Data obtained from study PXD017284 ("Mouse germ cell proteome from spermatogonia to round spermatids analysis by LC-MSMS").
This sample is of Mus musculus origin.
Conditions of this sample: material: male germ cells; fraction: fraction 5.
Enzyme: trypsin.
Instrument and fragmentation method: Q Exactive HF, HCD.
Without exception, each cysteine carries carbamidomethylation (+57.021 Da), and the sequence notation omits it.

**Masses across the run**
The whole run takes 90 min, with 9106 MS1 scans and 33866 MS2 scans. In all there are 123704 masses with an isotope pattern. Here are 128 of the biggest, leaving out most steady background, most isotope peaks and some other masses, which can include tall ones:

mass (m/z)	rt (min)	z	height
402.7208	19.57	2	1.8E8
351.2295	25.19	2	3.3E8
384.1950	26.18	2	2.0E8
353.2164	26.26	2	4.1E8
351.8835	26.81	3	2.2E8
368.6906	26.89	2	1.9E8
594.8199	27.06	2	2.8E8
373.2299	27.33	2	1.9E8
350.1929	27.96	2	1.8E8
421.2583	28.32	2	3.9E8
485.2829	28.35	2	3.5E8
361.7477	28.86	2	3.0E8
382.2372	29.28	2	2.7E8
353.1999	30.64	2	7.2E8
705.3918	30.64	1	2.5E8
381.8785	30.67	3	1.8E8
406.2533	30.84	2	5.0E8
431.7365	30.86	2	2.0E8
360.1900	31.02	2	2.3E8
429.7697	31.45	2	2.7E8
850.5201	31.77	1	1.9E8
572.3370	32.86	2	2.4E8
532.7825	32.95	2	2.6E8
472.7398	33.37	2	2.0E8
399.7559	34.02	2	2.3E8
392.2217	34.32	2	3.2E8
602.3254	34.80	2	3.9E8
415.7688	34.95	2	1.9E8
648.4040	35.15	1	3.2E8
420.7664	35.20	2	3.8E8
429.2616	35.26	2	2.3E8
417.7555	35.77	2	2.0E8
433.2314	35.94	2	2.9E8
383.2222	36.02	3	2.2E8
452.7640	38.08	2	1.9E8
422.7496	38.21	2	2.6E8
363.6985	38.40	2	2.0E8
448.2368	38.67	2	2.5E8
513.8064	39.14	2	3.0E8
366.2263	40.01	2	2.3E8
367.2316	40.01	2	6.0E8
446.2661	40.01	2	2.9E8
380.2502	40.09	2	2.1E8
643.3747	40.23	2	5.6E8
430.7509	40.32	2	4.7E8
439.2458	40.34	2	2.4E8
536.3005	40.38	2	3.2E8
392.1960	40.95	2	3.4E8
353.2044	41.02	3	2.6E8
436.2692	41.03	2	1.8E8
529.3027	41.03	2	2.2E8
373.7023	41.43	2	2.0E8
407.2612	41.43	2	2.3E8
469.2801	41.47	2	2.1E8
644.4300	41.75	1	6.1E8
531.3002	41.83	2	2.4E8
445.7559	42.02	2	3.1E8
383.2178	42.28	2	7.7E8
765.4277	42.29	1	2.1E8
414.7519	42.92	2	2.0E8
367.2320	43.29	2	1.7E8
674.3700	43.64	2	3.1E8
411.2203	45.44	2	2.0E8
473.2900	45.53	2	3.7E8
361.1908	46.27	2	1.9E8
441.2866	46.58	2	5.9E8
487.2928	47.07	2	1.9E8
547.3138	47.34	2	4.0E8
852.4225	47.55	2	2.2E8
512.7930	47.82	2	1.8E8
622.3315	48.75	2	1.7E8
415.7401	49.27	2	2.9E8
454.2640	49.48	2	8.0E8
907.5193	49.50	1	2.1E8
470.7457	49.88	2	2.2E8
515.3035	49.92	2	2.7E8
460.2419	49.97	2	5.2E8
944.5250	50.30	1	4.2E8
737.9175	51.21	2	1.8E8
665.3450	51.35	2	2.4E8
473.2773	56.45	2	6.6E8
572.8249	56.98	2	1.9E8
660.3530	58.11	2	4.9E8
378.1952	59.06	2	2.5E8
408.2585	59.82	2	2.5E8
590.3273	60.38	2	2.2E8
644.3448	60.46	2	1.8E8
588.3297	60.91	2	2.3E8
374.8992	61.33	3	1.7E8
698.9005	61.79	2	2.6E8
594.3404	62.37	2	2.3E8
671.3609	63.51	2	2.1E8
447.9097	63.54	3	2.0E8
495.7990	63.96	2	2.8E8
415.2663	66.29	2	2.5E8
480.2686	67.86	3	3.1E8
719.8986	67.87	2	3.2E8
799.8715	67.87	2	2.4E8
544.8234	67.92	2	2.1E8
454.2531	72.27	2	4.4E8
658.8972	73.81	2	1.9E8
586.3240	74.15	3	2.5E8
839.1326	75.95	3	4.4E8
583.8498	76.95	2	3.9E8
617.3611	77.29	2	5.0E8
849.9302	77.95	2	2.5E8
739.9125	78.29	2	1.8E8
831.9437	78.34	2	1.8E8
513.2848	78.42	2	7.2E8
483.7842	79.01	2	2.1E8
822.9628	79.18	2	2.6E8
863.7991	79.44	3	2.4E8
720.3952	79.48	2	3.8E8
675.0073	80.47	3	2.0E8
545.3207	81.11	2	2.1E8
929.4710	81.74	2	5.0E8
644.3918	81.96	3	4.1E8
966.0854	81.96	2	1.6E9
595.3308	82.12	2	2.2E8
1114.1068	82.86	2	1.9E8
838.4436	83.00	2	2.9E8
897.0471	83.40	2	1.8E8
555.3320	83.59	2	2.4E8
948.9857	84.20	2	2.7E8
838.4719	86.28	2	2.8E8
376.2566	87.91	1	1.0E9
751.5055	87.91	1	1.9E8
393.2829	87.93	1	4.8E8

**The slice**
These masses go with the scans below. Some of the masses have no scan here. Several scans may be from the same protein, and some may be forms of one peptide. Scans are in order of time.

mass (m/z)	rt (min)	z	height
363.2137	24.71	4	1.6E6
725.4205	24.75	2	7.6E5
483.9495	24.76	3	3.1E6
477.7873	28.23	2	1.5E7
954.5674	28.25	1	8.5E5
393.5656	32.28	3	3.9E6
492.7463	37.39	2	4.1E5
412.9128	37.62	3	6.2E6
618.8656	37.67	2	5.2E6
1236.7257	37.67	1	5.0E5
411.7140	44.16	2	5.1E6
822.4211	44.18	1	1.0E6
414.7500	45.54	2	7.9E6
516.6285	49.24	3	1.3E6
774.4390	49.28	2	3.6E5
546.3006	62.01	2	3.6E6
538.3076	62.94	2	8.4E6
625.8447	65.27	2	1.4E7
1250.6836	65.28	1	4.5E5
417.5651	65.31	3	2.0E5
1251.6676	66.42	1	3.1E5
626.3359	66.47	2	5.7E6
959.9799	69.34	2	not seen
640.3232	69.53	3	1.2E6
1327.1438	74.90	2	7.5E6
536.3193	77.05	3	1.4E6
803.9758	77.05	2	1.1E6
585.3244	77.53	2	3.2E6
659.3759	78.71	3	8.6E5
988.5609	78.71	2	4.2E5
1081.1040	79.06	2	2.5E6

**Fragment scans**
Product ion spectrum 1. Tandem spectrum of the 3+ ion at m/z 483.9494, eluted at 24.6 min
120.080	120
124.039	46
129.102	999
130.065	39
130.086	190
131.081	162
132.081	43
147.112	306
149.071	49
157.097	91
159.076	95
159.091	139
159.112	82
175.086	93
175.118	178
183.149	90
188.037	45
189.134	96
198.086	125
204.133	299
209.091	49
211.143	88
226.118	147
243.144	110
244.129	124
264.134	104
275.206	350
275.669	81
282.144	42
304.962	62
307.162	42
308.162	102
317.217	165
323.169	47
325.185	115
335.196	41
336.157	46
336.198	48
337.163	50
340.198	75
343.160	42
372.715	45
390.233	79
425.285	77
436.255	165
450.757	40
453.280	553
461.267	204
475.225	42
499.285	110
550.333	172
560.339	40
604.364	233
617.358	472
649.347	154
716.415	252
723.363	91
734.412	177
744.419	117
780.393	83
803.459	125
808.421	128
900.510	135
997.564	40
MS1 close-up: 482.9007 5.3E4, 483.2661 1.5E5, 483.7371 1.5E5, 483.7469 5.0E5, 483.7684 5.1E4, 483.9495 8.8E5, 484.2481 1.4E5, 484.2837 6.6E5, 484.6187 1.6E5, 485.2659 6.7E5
Possible identities:
* KNPLPPSVGVADKK, probability 99%
From: SERPINE1 mRNA-binding protein 1 (Serbp1, Q9CY58)
Peak assignments: 129.102 = y1-H2O, 130.086 = y1-NH3, 147.112 = y1, 157.097 = int VG, 183.149 = int PL-CO, 211.143 = int PL, 226.118 = b2-NH3, 243.144 = b2, 244.129 = int DK, 264.134 = int PPS-H2O, 275.206 = y2, 275.669 = b5 2+, 282.144 = int PPS, 323.169 = b3-NH3, 325.185 = int NPL, 340.198 = b3, 343.160 = int GVAD, 390.233 = y3, 425.285 = a4, 436.255 = b4-NH3, 450.757 = y9 2+, 453.280 = b4, 461.267 = y4, 499.285 = y10 2+, 550.333 = b5, 560.339 = y5, 617.358 = y6, 734.412 = b7, 803.459 = y8, 900.510 = y9, 997.564 = y10

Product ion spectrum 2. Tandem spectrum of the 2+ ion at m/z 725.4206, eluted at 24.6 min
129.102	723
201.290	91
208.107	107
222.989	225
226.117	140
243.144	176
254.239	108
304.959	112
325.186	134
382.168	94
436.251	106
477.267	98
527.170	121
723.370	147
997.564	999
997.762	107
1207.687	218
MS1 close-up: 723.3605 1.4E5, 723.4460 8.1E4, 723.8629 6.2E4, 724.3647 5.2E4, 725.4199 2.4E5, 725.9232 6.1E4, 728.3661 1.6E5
Possible identities:
* KNPLPPSVGVADKK, probability 60%
* other, probability 40%
From: SERPINE1 mRNA-binding protein 1 (Serbp1, Q9CY58), if the peptide is right
Peak assignments: 129.102 = y1-H2O, 226.117 = b2-NH3, 243.144 = b2, 325.186 = int NPL, 436.251 = b4-NH3, 997.564 = y10, 1207.687 = y12

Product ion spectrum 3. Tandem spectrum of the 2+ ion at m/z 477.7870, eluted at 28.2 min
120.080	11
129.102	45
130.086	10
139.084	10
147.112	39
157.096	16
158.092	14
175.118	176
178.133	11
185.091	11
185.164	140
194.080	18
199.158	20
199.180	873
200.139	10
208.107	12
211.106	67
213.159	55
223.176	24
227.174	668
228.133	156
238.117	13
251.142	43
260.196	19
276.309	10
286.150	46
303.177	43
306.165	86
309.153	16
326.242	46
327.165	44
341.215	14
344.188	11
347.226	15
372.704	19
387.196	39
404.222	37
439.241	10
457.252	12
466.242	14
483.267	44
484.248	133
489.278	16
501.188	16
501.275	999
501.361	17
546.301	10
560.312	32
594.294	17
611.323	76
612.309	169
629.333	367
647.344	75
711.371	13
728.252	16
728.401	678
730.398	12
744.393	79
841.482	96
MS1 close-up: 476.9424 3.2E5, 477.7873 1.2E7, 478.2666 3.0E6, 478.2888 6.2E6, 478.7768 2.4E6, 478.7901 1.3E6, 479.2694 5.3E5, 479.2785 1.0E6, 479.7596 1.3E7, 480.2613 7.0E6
Possible identities:
* LLVQPTQR, probability 99%
From: a variant or close relative of Enhancer of rudimentary homolog (Erh, G3UW85)
Peak assignments: 158.092 = y1-NH3, 175.118 = y1, 185.164 = int LV-CO, 199.180 = a2, 200.139 = int VQ-CO, 213.159 = int LV, 227.174 = b2, 228.133 = int VQ, 251.142 = y4 2+, 286.150 = y2-NH3, 303.177 = y2, 306.165 = y5-H2O 2+, 309.153 = int QPT-H2O, 326.242 = b3, 327.165 = int QPT, 341.215 = int LVQ, 387.196 = y3-NH3, 404.222 = y3, 483.267 = y4-H2O, 484.248 = y4-NH3, 501.275 = y4, 611.323 = y5-H2O, 612.309 = y5-NH3, 629.333 = y5, 711.371 = y6-NH3, 728.401 = y6, 841.482 = y7

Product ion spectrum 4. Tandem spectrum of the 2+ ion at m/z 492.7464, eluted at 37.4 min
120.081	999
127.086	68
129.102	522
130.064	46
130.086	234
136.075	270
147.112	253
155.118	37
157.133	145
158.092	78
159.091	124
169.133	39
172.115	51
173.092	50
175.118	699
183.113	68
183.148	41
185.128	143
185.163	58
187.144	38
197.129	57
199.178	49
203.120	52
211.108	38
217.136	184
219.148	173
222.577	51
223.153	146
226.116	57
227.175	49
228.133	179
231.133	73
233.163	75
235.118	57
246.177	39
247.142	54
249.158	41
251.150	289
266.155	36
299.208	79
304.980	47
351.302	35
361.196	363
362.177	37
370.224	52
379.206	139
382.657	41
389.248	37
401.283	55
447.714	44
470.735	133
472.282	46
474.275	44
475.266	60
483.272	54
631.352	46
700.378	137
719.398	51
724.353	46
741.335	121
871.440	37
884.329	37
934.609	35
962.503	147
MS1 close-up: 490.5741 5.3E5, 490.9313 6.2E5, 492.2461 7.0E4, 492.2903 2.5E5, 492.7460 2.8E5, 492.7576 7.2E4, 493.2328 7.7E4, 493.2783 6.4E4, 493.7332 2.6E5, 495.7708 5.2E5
Possible identities: no confident match

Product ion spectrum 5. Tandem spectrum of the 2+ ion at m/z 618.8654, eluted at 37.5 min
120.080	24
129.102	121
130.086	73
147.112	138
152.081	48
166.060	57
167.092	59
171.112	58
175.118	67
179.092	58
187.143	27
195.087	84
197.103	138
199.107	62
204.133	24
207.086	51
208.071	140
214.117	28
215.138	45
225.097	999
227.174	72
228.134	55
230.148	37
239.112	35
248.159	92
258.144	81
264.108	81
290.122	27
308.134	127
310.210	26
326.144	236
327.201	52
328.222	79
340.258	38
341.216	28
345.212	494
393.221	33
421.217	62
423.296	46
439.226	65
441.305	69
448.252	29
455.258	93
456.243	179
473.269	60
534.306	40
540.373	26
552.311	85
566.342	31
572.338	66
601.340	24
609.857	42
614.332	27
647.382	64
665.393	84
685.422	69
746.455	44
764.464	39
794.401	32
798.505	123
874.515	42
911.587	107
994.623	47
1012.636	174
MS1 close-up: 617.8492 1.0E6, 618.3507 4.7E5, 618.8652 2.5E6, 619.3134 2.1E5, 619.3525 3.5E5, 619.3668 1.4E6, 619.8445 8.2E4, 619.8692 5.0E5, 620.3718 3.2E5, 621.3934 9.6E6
Possible identities:
* SHTILLVQPTK, probability 99%
From: Enhancer of rudimentary homolog (Erh, G3UW85)
Peak assignments: 129.102 = y1-H2O, 130.086 = y1-NH3, 147.112 = y1, 171.112 = int PT-CO, 187.143 = int TI-CO, 197.103 = a2, 199.107 = int PT, 207.086 = b2-H2O, 215.138 = int TI, 225.097 = b2, 227.174 = int IL, 228.134 = int VQ, 230.148 = y2-H2O, 239.112 = int HT, 248.159 = y2, 308.134 = b3-H2O, 310.210 = int TIL-H2O, 326.144 = b3, 327.201 = y3-H2O, 328.222 = int TIL, 340.258 = int ILL, 341.216 = int LVQ, 345.212 = y3, 421.217 = b4-H2O, 439.226 = b4, 441.305 = int TILL, 455.258 = y4-H2O, 456.243 = y4-NH3, 473.269 = y4, 534.306 = b5-H2O, 552.311 = b5, 566.342 = y10-H2O 2+, 572.338 = y5, 609.857 = precursor-H2O 2+, 647.382 = b6-H2O, 665.393 = b6, 685.422 = y6, 746.455 = b7-H2O, 764.464 = b7, 798.505 = y7, 874.515 = b8-H2O, 911.587 = y8, 994.623 = y9-H2O, 1012.636 = y9

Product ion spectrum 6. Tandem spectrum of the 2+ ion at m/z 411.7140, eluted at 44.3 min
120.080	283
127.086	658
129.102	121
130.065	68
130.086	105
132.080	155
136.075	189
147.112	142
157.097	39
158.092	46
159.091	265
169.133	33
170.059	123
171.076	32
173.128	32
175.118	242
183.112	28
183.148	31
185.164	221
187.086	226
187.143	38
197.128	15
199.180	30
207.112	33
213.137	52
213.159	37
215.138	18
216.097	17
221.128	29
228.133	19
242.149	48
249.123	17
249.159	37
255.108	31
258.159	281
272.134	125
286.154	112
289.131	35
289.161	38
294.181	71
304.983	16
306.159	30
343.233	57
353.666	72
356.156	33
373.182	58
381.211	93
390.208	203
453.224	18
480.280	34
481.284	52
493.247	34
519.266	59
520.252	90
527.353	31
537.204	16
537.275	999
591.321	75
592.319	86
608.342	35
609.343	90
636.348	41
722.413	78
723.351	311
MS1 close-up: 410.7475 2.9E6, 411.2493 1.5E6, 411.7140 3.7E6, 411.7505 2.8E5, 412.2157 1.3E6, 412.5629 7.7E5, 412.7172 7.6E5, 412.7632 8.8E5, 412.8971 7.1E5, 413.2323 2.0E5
Possible identities:
* WGYLGAR, probability 85%
* other, probability 15%
From: Vomeronasal 2, receptor 16 (Vmn2r16, A0A3B2WCY4)
Peak assignments: 136.075 = immonium Y, 158.092 = y1-NH3, 159.091 = immonium W, 175.118 = y1, 286.154 = y3-NH3, 520.252 = b4, 636.348 = y6

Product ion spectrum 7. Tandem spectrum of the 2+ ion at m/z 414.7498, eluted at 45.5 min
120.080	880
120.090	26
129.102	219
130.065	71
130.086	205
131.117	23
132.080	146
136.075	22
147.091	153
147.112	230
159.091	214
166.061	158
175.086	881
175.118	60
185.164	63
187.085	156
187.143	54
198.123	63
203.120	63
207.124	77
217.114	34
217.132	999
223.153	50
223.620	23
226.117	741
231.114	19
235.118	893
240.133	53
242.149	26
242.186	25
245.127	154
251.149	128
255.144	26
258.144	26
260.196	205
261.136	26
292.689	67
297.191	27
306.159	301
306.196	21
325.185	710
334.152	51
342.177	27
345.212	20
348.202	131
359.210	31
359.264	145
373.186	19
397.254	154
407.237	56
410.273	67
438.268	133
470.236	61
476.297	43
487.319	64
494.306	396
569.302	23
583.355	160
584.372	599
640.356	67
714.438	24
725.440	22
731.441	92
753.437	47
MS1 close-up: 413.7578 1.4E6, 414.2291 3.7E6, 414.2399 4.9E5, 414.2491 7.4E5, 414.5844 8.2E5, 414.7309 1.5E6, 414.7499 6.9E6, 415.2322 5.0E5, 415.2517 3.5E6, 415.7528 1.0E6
Possible identities: none found

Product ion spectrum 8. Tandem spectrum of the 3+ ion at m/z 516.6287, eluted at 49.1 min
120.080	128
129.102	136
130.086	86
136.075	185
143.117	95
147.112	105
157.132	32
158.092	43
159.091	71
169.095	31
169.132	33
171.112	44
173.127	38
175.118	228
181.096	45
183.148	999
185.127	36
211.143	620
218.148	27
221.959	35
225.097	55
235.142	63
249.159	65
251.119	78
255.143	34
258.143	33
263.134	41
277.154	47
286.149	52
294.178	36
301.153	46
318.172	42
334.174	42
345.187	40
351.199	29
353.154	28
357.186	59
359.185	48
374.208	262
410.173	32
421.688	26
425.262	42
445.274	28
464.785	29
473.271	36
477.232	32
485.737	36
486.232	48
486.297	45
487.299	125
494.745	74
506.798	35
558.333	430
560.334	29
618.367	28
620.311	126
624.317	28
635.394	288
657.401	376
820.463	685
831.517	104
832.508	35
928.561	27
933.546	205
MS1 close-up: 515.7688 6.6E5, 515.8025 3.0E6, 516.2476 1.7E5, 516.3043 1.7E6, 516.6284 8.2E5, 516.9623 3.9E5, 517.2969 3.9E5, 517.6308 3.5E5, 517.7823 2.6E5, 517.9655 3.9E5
Possible identities:
* SHQGPLPPVPLHLR, probability 99%
From: ATPase WRNIP1 (Wrnip1, Q91XU0)
Peak assignments: 158.092 = y1-NH3, 175.118 = y1, 225.097 = b2, 353.154 = b3, 359.185 = b7 2+, 410.173 = b4, 425.262 = y3, 464.785 = y8 2+, 618.367 = y5-NH3, 620.311 = b6, 635.394 = y5, 831.517 = y7, 928.561 = y8

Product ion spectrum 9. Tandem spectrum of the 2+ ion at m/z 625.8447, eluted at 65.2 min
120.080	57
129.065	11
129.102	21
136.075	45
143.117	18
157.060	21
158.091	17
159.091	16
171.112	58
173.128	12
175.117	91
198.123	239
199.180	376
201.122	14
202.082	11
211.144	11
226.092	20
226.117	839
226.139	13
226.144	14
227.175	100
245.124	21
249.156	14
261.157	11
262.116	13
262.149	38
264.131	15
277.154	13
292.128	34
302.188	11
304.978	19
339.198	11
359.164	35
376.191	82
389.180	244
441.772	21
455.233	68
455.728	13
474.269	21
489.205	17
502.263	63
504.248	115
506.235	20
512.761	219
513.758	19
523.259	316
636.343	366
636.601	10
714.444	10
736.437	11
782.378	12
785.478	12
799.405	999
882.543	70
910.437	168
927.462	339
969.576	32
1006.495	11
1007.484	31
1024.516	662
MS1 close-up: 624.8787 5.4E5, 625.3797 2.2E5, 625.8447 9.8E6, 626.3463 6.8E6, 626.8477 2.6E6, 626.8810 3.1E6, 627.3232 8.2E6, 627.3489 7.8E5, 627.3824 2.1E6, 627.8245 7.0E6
Possible identities:
* ILPQYIFNSR, probability 99%
From: Eukaryotic translation initiation factor 5B (Eif5b, Q05D44)
Peak assignments: 120.080 = immonium F, 136.075 = immonium Y, 158.091 = y1-NH3, 175.117 = y1, 198.123 = int PQ-CO, 199.180 = a2, 202.082 = int NS, 211.144 = int LP, 226.117 = int PQ, 227.175 = b2, 245.124 = y2-NH3, 249.156 = int YI-CO, 261.157 = int IF, 262.116 = int FN, 262.149 = y2, 264.131 = int QY-CO, 277.154 = int YI, 292.128 = int QY, 339.198 = int LPQ, 359.164 = y3-NH3, 376.191 = y3, 389.180 = int PQY, 455.233 = y7-H2O 2+, 502.263 = int LPQY, 504.248 = y8-NH3 2+, 506.235 = y4-NH3, 512.761 = y8 2+, 523.259 = y4, 636.343 = y5, 782.378 = y6-NH3, 799.405 = y6, 910.437 = y7-NH3, 927.462 = y7, 1006.495 = y8-H2O, 1007.484 = y8-NH3, 1024.516 = y8

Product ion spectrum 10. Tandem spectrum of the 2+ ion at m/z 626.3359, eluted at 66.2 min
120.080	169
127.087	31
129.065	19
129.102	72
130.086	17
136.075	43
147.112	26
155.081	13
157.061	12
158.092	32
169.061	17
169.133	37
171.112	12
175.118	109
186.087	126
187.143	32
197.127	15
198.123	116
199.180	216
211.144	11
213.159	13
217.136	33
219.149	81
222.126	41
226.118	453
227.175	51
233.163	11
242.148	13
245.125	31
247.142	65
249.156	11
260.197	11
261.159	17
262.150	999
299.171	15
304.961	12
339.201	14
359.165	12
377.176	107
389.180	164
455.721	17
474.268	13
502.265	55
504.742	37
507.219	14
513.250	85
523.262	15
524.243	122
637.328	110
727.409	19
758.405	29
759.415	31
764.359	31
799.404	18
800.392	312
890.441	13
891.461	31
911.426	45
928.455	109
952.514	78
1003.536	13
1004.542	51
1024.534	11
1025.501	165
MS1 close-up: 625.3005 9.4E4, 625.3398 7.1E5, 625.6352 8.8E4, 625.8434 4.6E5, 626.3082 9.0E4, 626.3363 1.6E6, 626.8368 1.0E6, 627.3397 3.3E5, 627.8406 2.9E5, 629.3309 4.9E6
Compared with scan 9, this peptide measures about 0.98 Da heavier. Shared peaks include scan 9's b2, y1 and y2. Shifted by that mass: scan 9's y3 to 377.176, y4 to 524.243, y5 to 637.328, y6 to 800.392, y7 to 928.455.
Possible identities:
* ILPQYIFN(deam)SR, probability 99%
From: Eukaryotic translation initiation factor 5B (Eif5b, Q05D44)
Peak assignments: 120.080 = immonium F, 136.075 = immonium Y, 158.092 = y1-NH3, 175.118 = y1, 198.123 = int PQ-CO, 199.180 = a2, 211.144 = int LP, 226.118 = int PQ, 227.175 = b2, 233.163 = int IF-CO, 245.125 = y2-NH3, 261.159 = int IF, 262.150 = y2, 339.201 = int LPQ, 359.165 = y3-H2O, 377.176 = y3, 389.180 = int PQY, 455.721 = y7-H2O 2+, 502.265 = int LPQY, 504.742 = y8-NH3 2+, 507.219 = y4-NH3, 513.250 = y8 2+, 524.243 = y4, 637.328 = y5, 764.359 = int PQYIFN(deam), 800.392 = y6, 911.426 = y7-NH3, 928.455 = y7, 1025.501 = y8

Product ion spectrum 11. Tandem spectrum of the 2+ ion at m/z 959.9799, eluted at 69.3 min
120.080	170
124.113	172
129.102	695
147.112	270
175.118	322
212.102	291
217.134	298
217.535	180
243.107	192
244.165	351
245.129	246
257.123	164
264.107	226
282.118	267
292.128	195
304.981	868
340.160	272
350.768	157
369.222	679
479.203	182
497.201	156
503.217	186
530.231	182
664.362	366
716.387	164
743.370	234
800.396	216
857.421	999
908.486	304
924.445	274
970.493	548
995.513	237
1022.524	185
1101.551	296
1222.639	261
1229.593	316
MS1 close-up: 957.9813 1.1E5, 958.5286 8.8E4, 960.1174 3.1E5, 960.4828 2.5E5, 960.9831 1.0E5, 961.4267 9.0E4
Possible identities:
* GSHTNSINISPFPFSSVK, probability 90%
From: DNA excision repair protein ERCC-6-like (Ercc6l, Q8BHK9)
Peak assignments: 120.080 = immonium F, 129.102 = y1-H2O, 147.112 = y1, 264.107 = b3-H2O, 282.118 = b3, 664.362 = y6, 908.486 = y8, 924.445 = b9, 995.513 = y9, 1222.639 = y11

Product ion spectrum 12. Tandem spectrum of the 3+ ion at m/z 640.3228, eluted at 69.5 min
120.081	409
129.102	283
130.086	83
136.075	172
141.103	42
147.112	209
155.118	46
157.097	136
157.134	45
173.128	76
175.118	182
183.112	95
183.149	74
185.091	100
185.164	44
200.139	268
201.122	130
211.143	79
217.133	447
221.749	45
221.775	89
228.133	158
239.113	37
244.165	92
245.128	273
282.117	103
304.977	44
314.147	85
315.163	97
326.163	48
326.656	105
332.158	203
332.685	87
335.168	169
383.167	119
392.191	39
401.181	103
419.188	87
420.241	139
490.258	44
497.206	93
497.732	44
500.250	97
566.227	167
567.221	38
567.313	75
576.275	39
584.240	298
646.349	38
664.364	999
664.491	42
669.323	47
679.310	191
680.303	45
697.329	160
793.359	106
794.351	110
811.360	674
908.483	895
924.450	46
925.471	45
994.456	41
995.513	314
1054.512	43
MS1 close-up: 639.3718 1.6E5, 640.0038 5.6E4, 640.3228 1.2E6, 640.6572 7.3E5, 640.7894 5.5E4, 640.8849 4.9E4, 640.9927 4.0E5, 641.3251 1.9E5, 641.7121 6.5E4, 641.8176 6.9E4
The same neutral mass as scan 11, in a different charge state and at about the same time. Shared peaks include scan 11's b3, b9, y1, y6, y8 and y9.
Possible identities:
* GSHTNSINISPFPFSSVK, probability 99%
From: DNA excision repair protein ERCC-6-like (Ercc6l, Q8BHK9)
Peak assignments: 120.081 = immonium F, 129.102 = y1-H2O, 130.086 = y1-NH3, 147.112 = y1, 157.097 = int SP-CO, 173.128 = int SI-CO, 183.112 = int SI-H2O, 185.091 = int SP, 200.139 = int IN-CO, 201.122 = int SI, 217.133 = int PF-CO, 228.133 = int IN, 239.113 = int HT, 245.128 = int PF, 282.117 = b3, 314.147 = int SPF-H2O, 315.163 = int NSI, 332.158 = int SPF, 332.685 = y6 2+, 383.167 = b4, 419.188 = int PFSS, 420.241 = y4, 497.206 = b5, 497.732 = b10-NH3 2+, 566.227 = b6-H2O, 567.221 = b6-NH3, 567.313 = y5, 576.275 = int PFPFS, 584.240 = b6, 646.349 = y6-H2O, 664.364 = y6, 679.310 = b7-H2O, 680.303 = b7-NH3, 697.329 = b7, 793.359 = b8-H2O, 794.351 = b8-NH3, 811.360 = b8, 908.483 = y8, 924.450 = b9, 994.456 = b10-NH3, 995.513 = y9

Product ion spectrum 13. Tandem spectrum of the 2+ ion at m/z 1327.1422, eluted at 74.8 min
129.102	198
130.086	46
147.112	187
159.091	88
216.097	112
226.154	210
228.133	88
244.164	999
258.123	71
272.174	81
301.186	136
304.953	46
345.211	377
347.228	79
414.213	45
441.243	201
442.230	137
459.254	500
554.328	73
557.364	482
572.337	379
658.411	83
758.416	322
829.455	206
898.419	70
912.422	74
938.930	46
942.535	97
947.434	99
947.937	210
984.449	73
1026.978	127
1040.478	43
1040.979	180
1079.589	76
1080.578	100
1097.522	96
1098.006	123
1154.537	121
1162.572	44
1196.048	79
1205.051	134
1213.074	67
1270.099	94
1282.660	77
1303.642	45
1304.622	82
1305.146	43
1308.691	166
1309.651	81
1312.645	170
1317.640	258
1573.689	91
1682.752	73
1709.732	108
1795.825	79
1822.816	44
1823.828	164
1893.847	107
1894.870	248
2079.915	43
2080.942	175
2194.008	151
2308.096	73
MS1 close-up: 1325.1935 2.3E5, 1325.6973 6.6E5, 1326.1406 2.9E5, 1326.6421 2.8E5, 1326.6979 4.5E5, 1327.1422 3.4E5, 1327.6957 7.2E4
Possible identities: unassigned

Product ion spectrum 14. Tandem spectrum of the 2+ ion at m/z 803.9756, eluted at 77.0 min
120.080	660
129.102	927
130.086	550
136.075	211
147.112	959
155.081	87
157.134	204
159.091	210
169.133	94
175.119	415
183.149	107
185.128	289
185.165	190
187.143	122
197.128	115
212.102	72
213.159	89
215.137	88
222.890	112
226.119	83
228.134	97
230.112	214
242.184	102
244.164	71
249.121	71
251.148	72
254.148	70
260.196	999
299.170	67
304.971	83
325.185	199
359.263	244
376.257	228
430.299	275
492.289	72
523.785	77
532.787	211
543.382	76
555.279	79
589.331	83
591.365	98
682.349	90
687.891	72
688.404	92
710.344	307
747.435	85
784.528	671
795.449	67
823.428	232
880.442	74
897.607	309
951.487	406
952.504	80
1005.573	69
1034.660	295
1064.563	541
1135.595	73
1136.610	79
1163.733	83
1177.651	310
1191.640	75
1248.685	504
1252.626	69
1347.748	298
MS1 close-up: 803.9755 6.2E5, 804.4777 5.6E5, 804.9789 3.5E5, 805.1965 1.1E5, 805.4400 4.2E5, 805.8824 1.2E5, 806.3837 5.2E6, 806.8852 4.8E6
Possible identities:
* LTQTEHLGALLAVLK, probability 99%
From: HEAT repeat-containing protein 6 (Heatr6, Q6P1G0)
Peak assignments: 129.102 = y1-H2O, 130.086 = y1-NH3, 147.112 = y1, 157.134 = int AL-CO, 185.128 = int AL, 185.165 = int VL-CO, 187.143 = a2, 197.128 = b2-H2O, 212.102 = int TQ-H2O, 213.159 = int VL, 215.137 = b2, 230.112 = int TQ, 242.184 = y2-H2O, 251.148 = int HL, 260.196 = y2, 325.185 = b3-H2O, 359.263 = y3, 430.299 = y4, 523.785 = b10-H2O 2+, 532.787 = b10 2+, 543.382 = y5, 555.279 = b5-H2O, 589.331 = b11 2+, 682.349 = a6, 687.891 = y13-H2O 2+, 688.404 = y13-NH3 2+, 710.344 = b6, 747.435 = y14 2+, 784.528 = y8, 795.449 = precursor-NH3 2+, 823.428 = b7, 880.442 = b8, 897.607 = y9, 951.487 = b9, 1034.660 = y10, 1064.563 = b10, 1177.651 = b11, 1248.685 = b12, 1347.748 = b13

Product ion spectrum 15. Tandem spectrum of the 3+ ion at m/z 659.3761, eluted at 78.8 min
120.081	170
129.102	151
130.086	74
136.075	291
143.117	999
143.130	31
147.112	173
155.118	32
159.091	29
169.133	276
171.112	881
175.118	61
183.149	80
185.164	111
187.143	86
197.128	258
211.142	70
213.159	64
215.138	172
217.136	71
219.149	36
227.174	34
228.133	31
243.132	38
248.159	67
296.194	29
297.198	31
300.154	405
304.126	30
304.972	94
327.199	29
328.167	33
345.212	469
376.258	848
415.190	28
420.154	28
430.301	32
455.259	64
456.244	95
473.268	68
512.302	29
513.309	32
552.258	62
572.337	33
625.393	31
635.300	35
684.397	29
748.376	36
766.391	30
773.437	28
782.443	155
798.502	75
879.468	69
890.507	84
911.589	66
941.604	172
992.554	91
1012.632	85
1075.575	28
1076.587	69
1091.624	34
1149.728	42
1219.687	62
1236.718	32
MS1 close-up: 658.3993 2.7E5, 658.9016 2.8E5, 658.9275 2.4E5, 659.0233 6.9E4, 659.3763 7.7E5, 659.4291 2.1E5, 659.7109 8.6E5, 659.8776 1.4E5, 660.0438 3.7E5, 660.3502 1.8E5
Against scan 5, the neutral mass is about 739.39 Da heavier. Shared peaks include that scan's y1, y2, y3, y4, y5, y7, y8 and y9.
Possible identities:
* GLELPVMSHTILLVQPTK, probability 99%
From: Enhancer of rudimentary homolog (Erh, G3UW85)
Peak assignments: 129.102 = y1-H2O, 130.086 = y1-NH3, 143.117 = a2, 147.112 = y1, 169.133 = int PV-CO, 171.112 = b2, 183.149 = int LP-CO, 185.164 = int LV-CO, 187.143 = int TI-CO, 197.128 = int PV, 211.142 = int LP, 213.159 = int LV, 215.138 = int TI, 227.174 = int IL, 228.133 = y4-H2O 2+, 243.132 = int LE, 248.159 = y2, 300.154 = b3, 327.199 = y3-H2O, 328.167 = int PVM, 345.212 = y3, 455.259 = y4-H2O, 456.244 = y4-NH3, 473.268 = y4, 552.258 = int PVMSH, 572.337 = y5, 773.437 = y14-H2O 2+, 782.443 = y14 2+, 798.502 = y7, 911.589 = y8, 1012.632 = y9, 1219.687 = y11-NH3, 1236.718 = y11

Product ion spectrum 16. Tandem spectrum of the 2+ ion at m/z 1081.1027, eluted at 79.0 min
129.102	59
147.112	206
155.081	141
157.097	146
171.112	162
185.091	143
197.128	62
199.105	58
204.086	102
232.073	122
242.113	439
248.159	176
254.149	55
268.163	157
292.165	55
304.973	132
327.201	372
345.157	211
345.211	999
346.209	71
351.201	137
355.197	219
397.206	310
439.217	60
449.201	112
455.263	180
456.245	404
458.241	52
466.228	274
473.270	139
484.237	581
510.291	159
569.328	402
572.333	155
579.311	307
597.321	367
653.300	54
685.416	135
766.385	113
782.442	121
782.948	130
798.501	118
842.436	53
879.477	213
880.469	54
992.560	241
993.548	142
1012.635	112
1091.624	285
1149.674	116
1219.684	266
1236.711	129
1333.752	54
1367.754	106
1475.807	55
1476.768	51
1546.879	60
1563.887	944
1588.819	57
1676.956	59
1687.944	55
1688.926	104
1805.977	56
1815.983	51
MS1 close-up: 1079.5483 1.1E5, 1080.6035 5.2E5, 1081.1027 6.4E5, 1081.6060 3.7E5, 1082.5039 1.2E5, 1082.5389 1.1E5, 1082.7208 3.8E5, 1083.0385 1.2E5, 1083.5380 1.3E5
Possible identities:
* SPGLELPVMSHTILLVQPTK with an M+1 precursor, probability 99%
From: Enhancer of rudimentary homolog (Erh, G3UW85)
Peak assignments: 129.102 = y1-H2O, 147.112 = y1, 155.081 = int PG, 157.097 = a2, 171.112 = int GL, 185.091 = b2, 197.128 = int PV, 199.105 = int PT, 242.113 = b3, 248.159 = y2, 268.163 = int PGL, 327.201 = y3-H2O, 345.211 = y3, 355.197 = b4, 397.206 = int PGLE, 455.263 = y4-H2O, 456.245 = y4-NH3, 466.228 = b5-H2O, 473.270 = y4, 484.237 = b5, 510.291 = int PGLEL, 569.328 = a6, 572.333 = y5, 579.311 = b6-H2O, 597.321 = b6, 653.300 = int PVMSHT, 685.416 = y6, 782.442 = y14 2+, 782.948 = y14 2+ iso1, 798.501 = y7, 1012.635 = y9, 1149.674 = y10, 1219.684 = y11-NH3, 1236.711 = y11, 1367.754 = y12, 1475.807 = b14, 1546.879 = y14-NH3, 1563.887 = y14, 1676.956 = y15, 1687.944 = b16, 1805.977 = y16, 1815.983 = b17

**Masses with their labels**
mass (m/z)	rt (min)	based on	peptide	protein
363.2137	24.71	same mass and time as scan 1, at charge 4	KNPLPPSVGVADKK	Serbp1
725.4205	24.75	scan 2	KNPLPPSVGVADKK (uncertain)	Serbp1, if the peptide is right
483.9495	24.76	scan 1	KNPLPPSVGVADKK	Serbp1
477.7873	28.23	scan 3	LLVQPTQR	a variant or close relative of Erh
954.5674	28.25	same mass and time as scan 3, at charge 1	LLVQPTQR	a variant or close relative of Erh
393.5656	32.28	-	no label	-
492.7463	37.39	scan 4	no label	-
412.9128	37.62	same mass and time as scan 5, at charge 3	SHTILLVQPTK	Erh
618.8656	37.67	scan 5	SHTILLVQPTK	Erh
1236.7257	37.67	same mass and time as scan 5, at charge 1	SHTILLVQPTK	Erh
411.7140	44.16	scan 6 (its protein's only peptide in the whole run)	WGYLGAR	Vmn2r16 (rests on one peptide)
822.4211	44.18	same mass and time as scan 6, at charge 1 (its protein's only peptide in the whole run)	WGYLGAR	Vmn2r16 (rests on one peptide)
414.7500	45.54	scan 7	no label	-
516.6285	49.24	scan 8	SHQGPLPPVPLHLR	Wrnip1
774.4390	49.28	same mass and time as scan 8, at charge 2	SHQGPLPPVPLHLR	Wrnip1
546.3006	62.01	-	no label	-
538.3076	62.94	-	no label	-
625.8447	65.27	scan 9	ILPQYIFNSR	Eif5b
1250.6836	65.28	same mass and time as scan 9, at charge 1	ILPQYIFNSR	Eif5b
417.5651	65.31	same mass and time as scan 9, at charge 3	ILPQYIFNSR	Eif5b
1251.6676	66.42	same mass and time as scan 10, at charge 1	ILPQYIFN(deam)SR	Eif5b
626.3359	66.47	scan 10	ILPQYIFN(deam)SR	Eif5b
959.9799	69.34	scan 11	GSHTNSINISPFPFSSVK	Ercc6l
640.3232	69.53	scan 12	GSHTNSINISPFPFSSVK	Ercc6l
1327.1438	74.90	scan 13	no label	-
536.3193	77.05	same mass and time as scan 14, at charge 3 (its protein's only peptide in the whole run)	LTQTEHLGALLAVLK	Heatr6 (rests on one peptide)
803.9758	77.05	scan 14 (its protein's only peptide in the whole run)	LTQTEHLGALLAVLK	Heatr6 (rests on one peptide)
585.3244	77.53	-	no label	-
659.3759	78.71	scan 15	GLELPVMSHTILLVQPTK	Erh
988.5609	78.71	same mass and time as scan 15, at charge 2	GLELPVMSHTILLVQPTK	Erh
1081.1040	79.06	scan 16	SPGLELPVMSHTILLVQPTK with an M+1 precursor	Erh

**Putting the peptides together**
- Scans 3, 5, 15 and 16: 4 peptides of Enhancer of rudimentary homolog (Erh, G3UW85) or of its close relatives.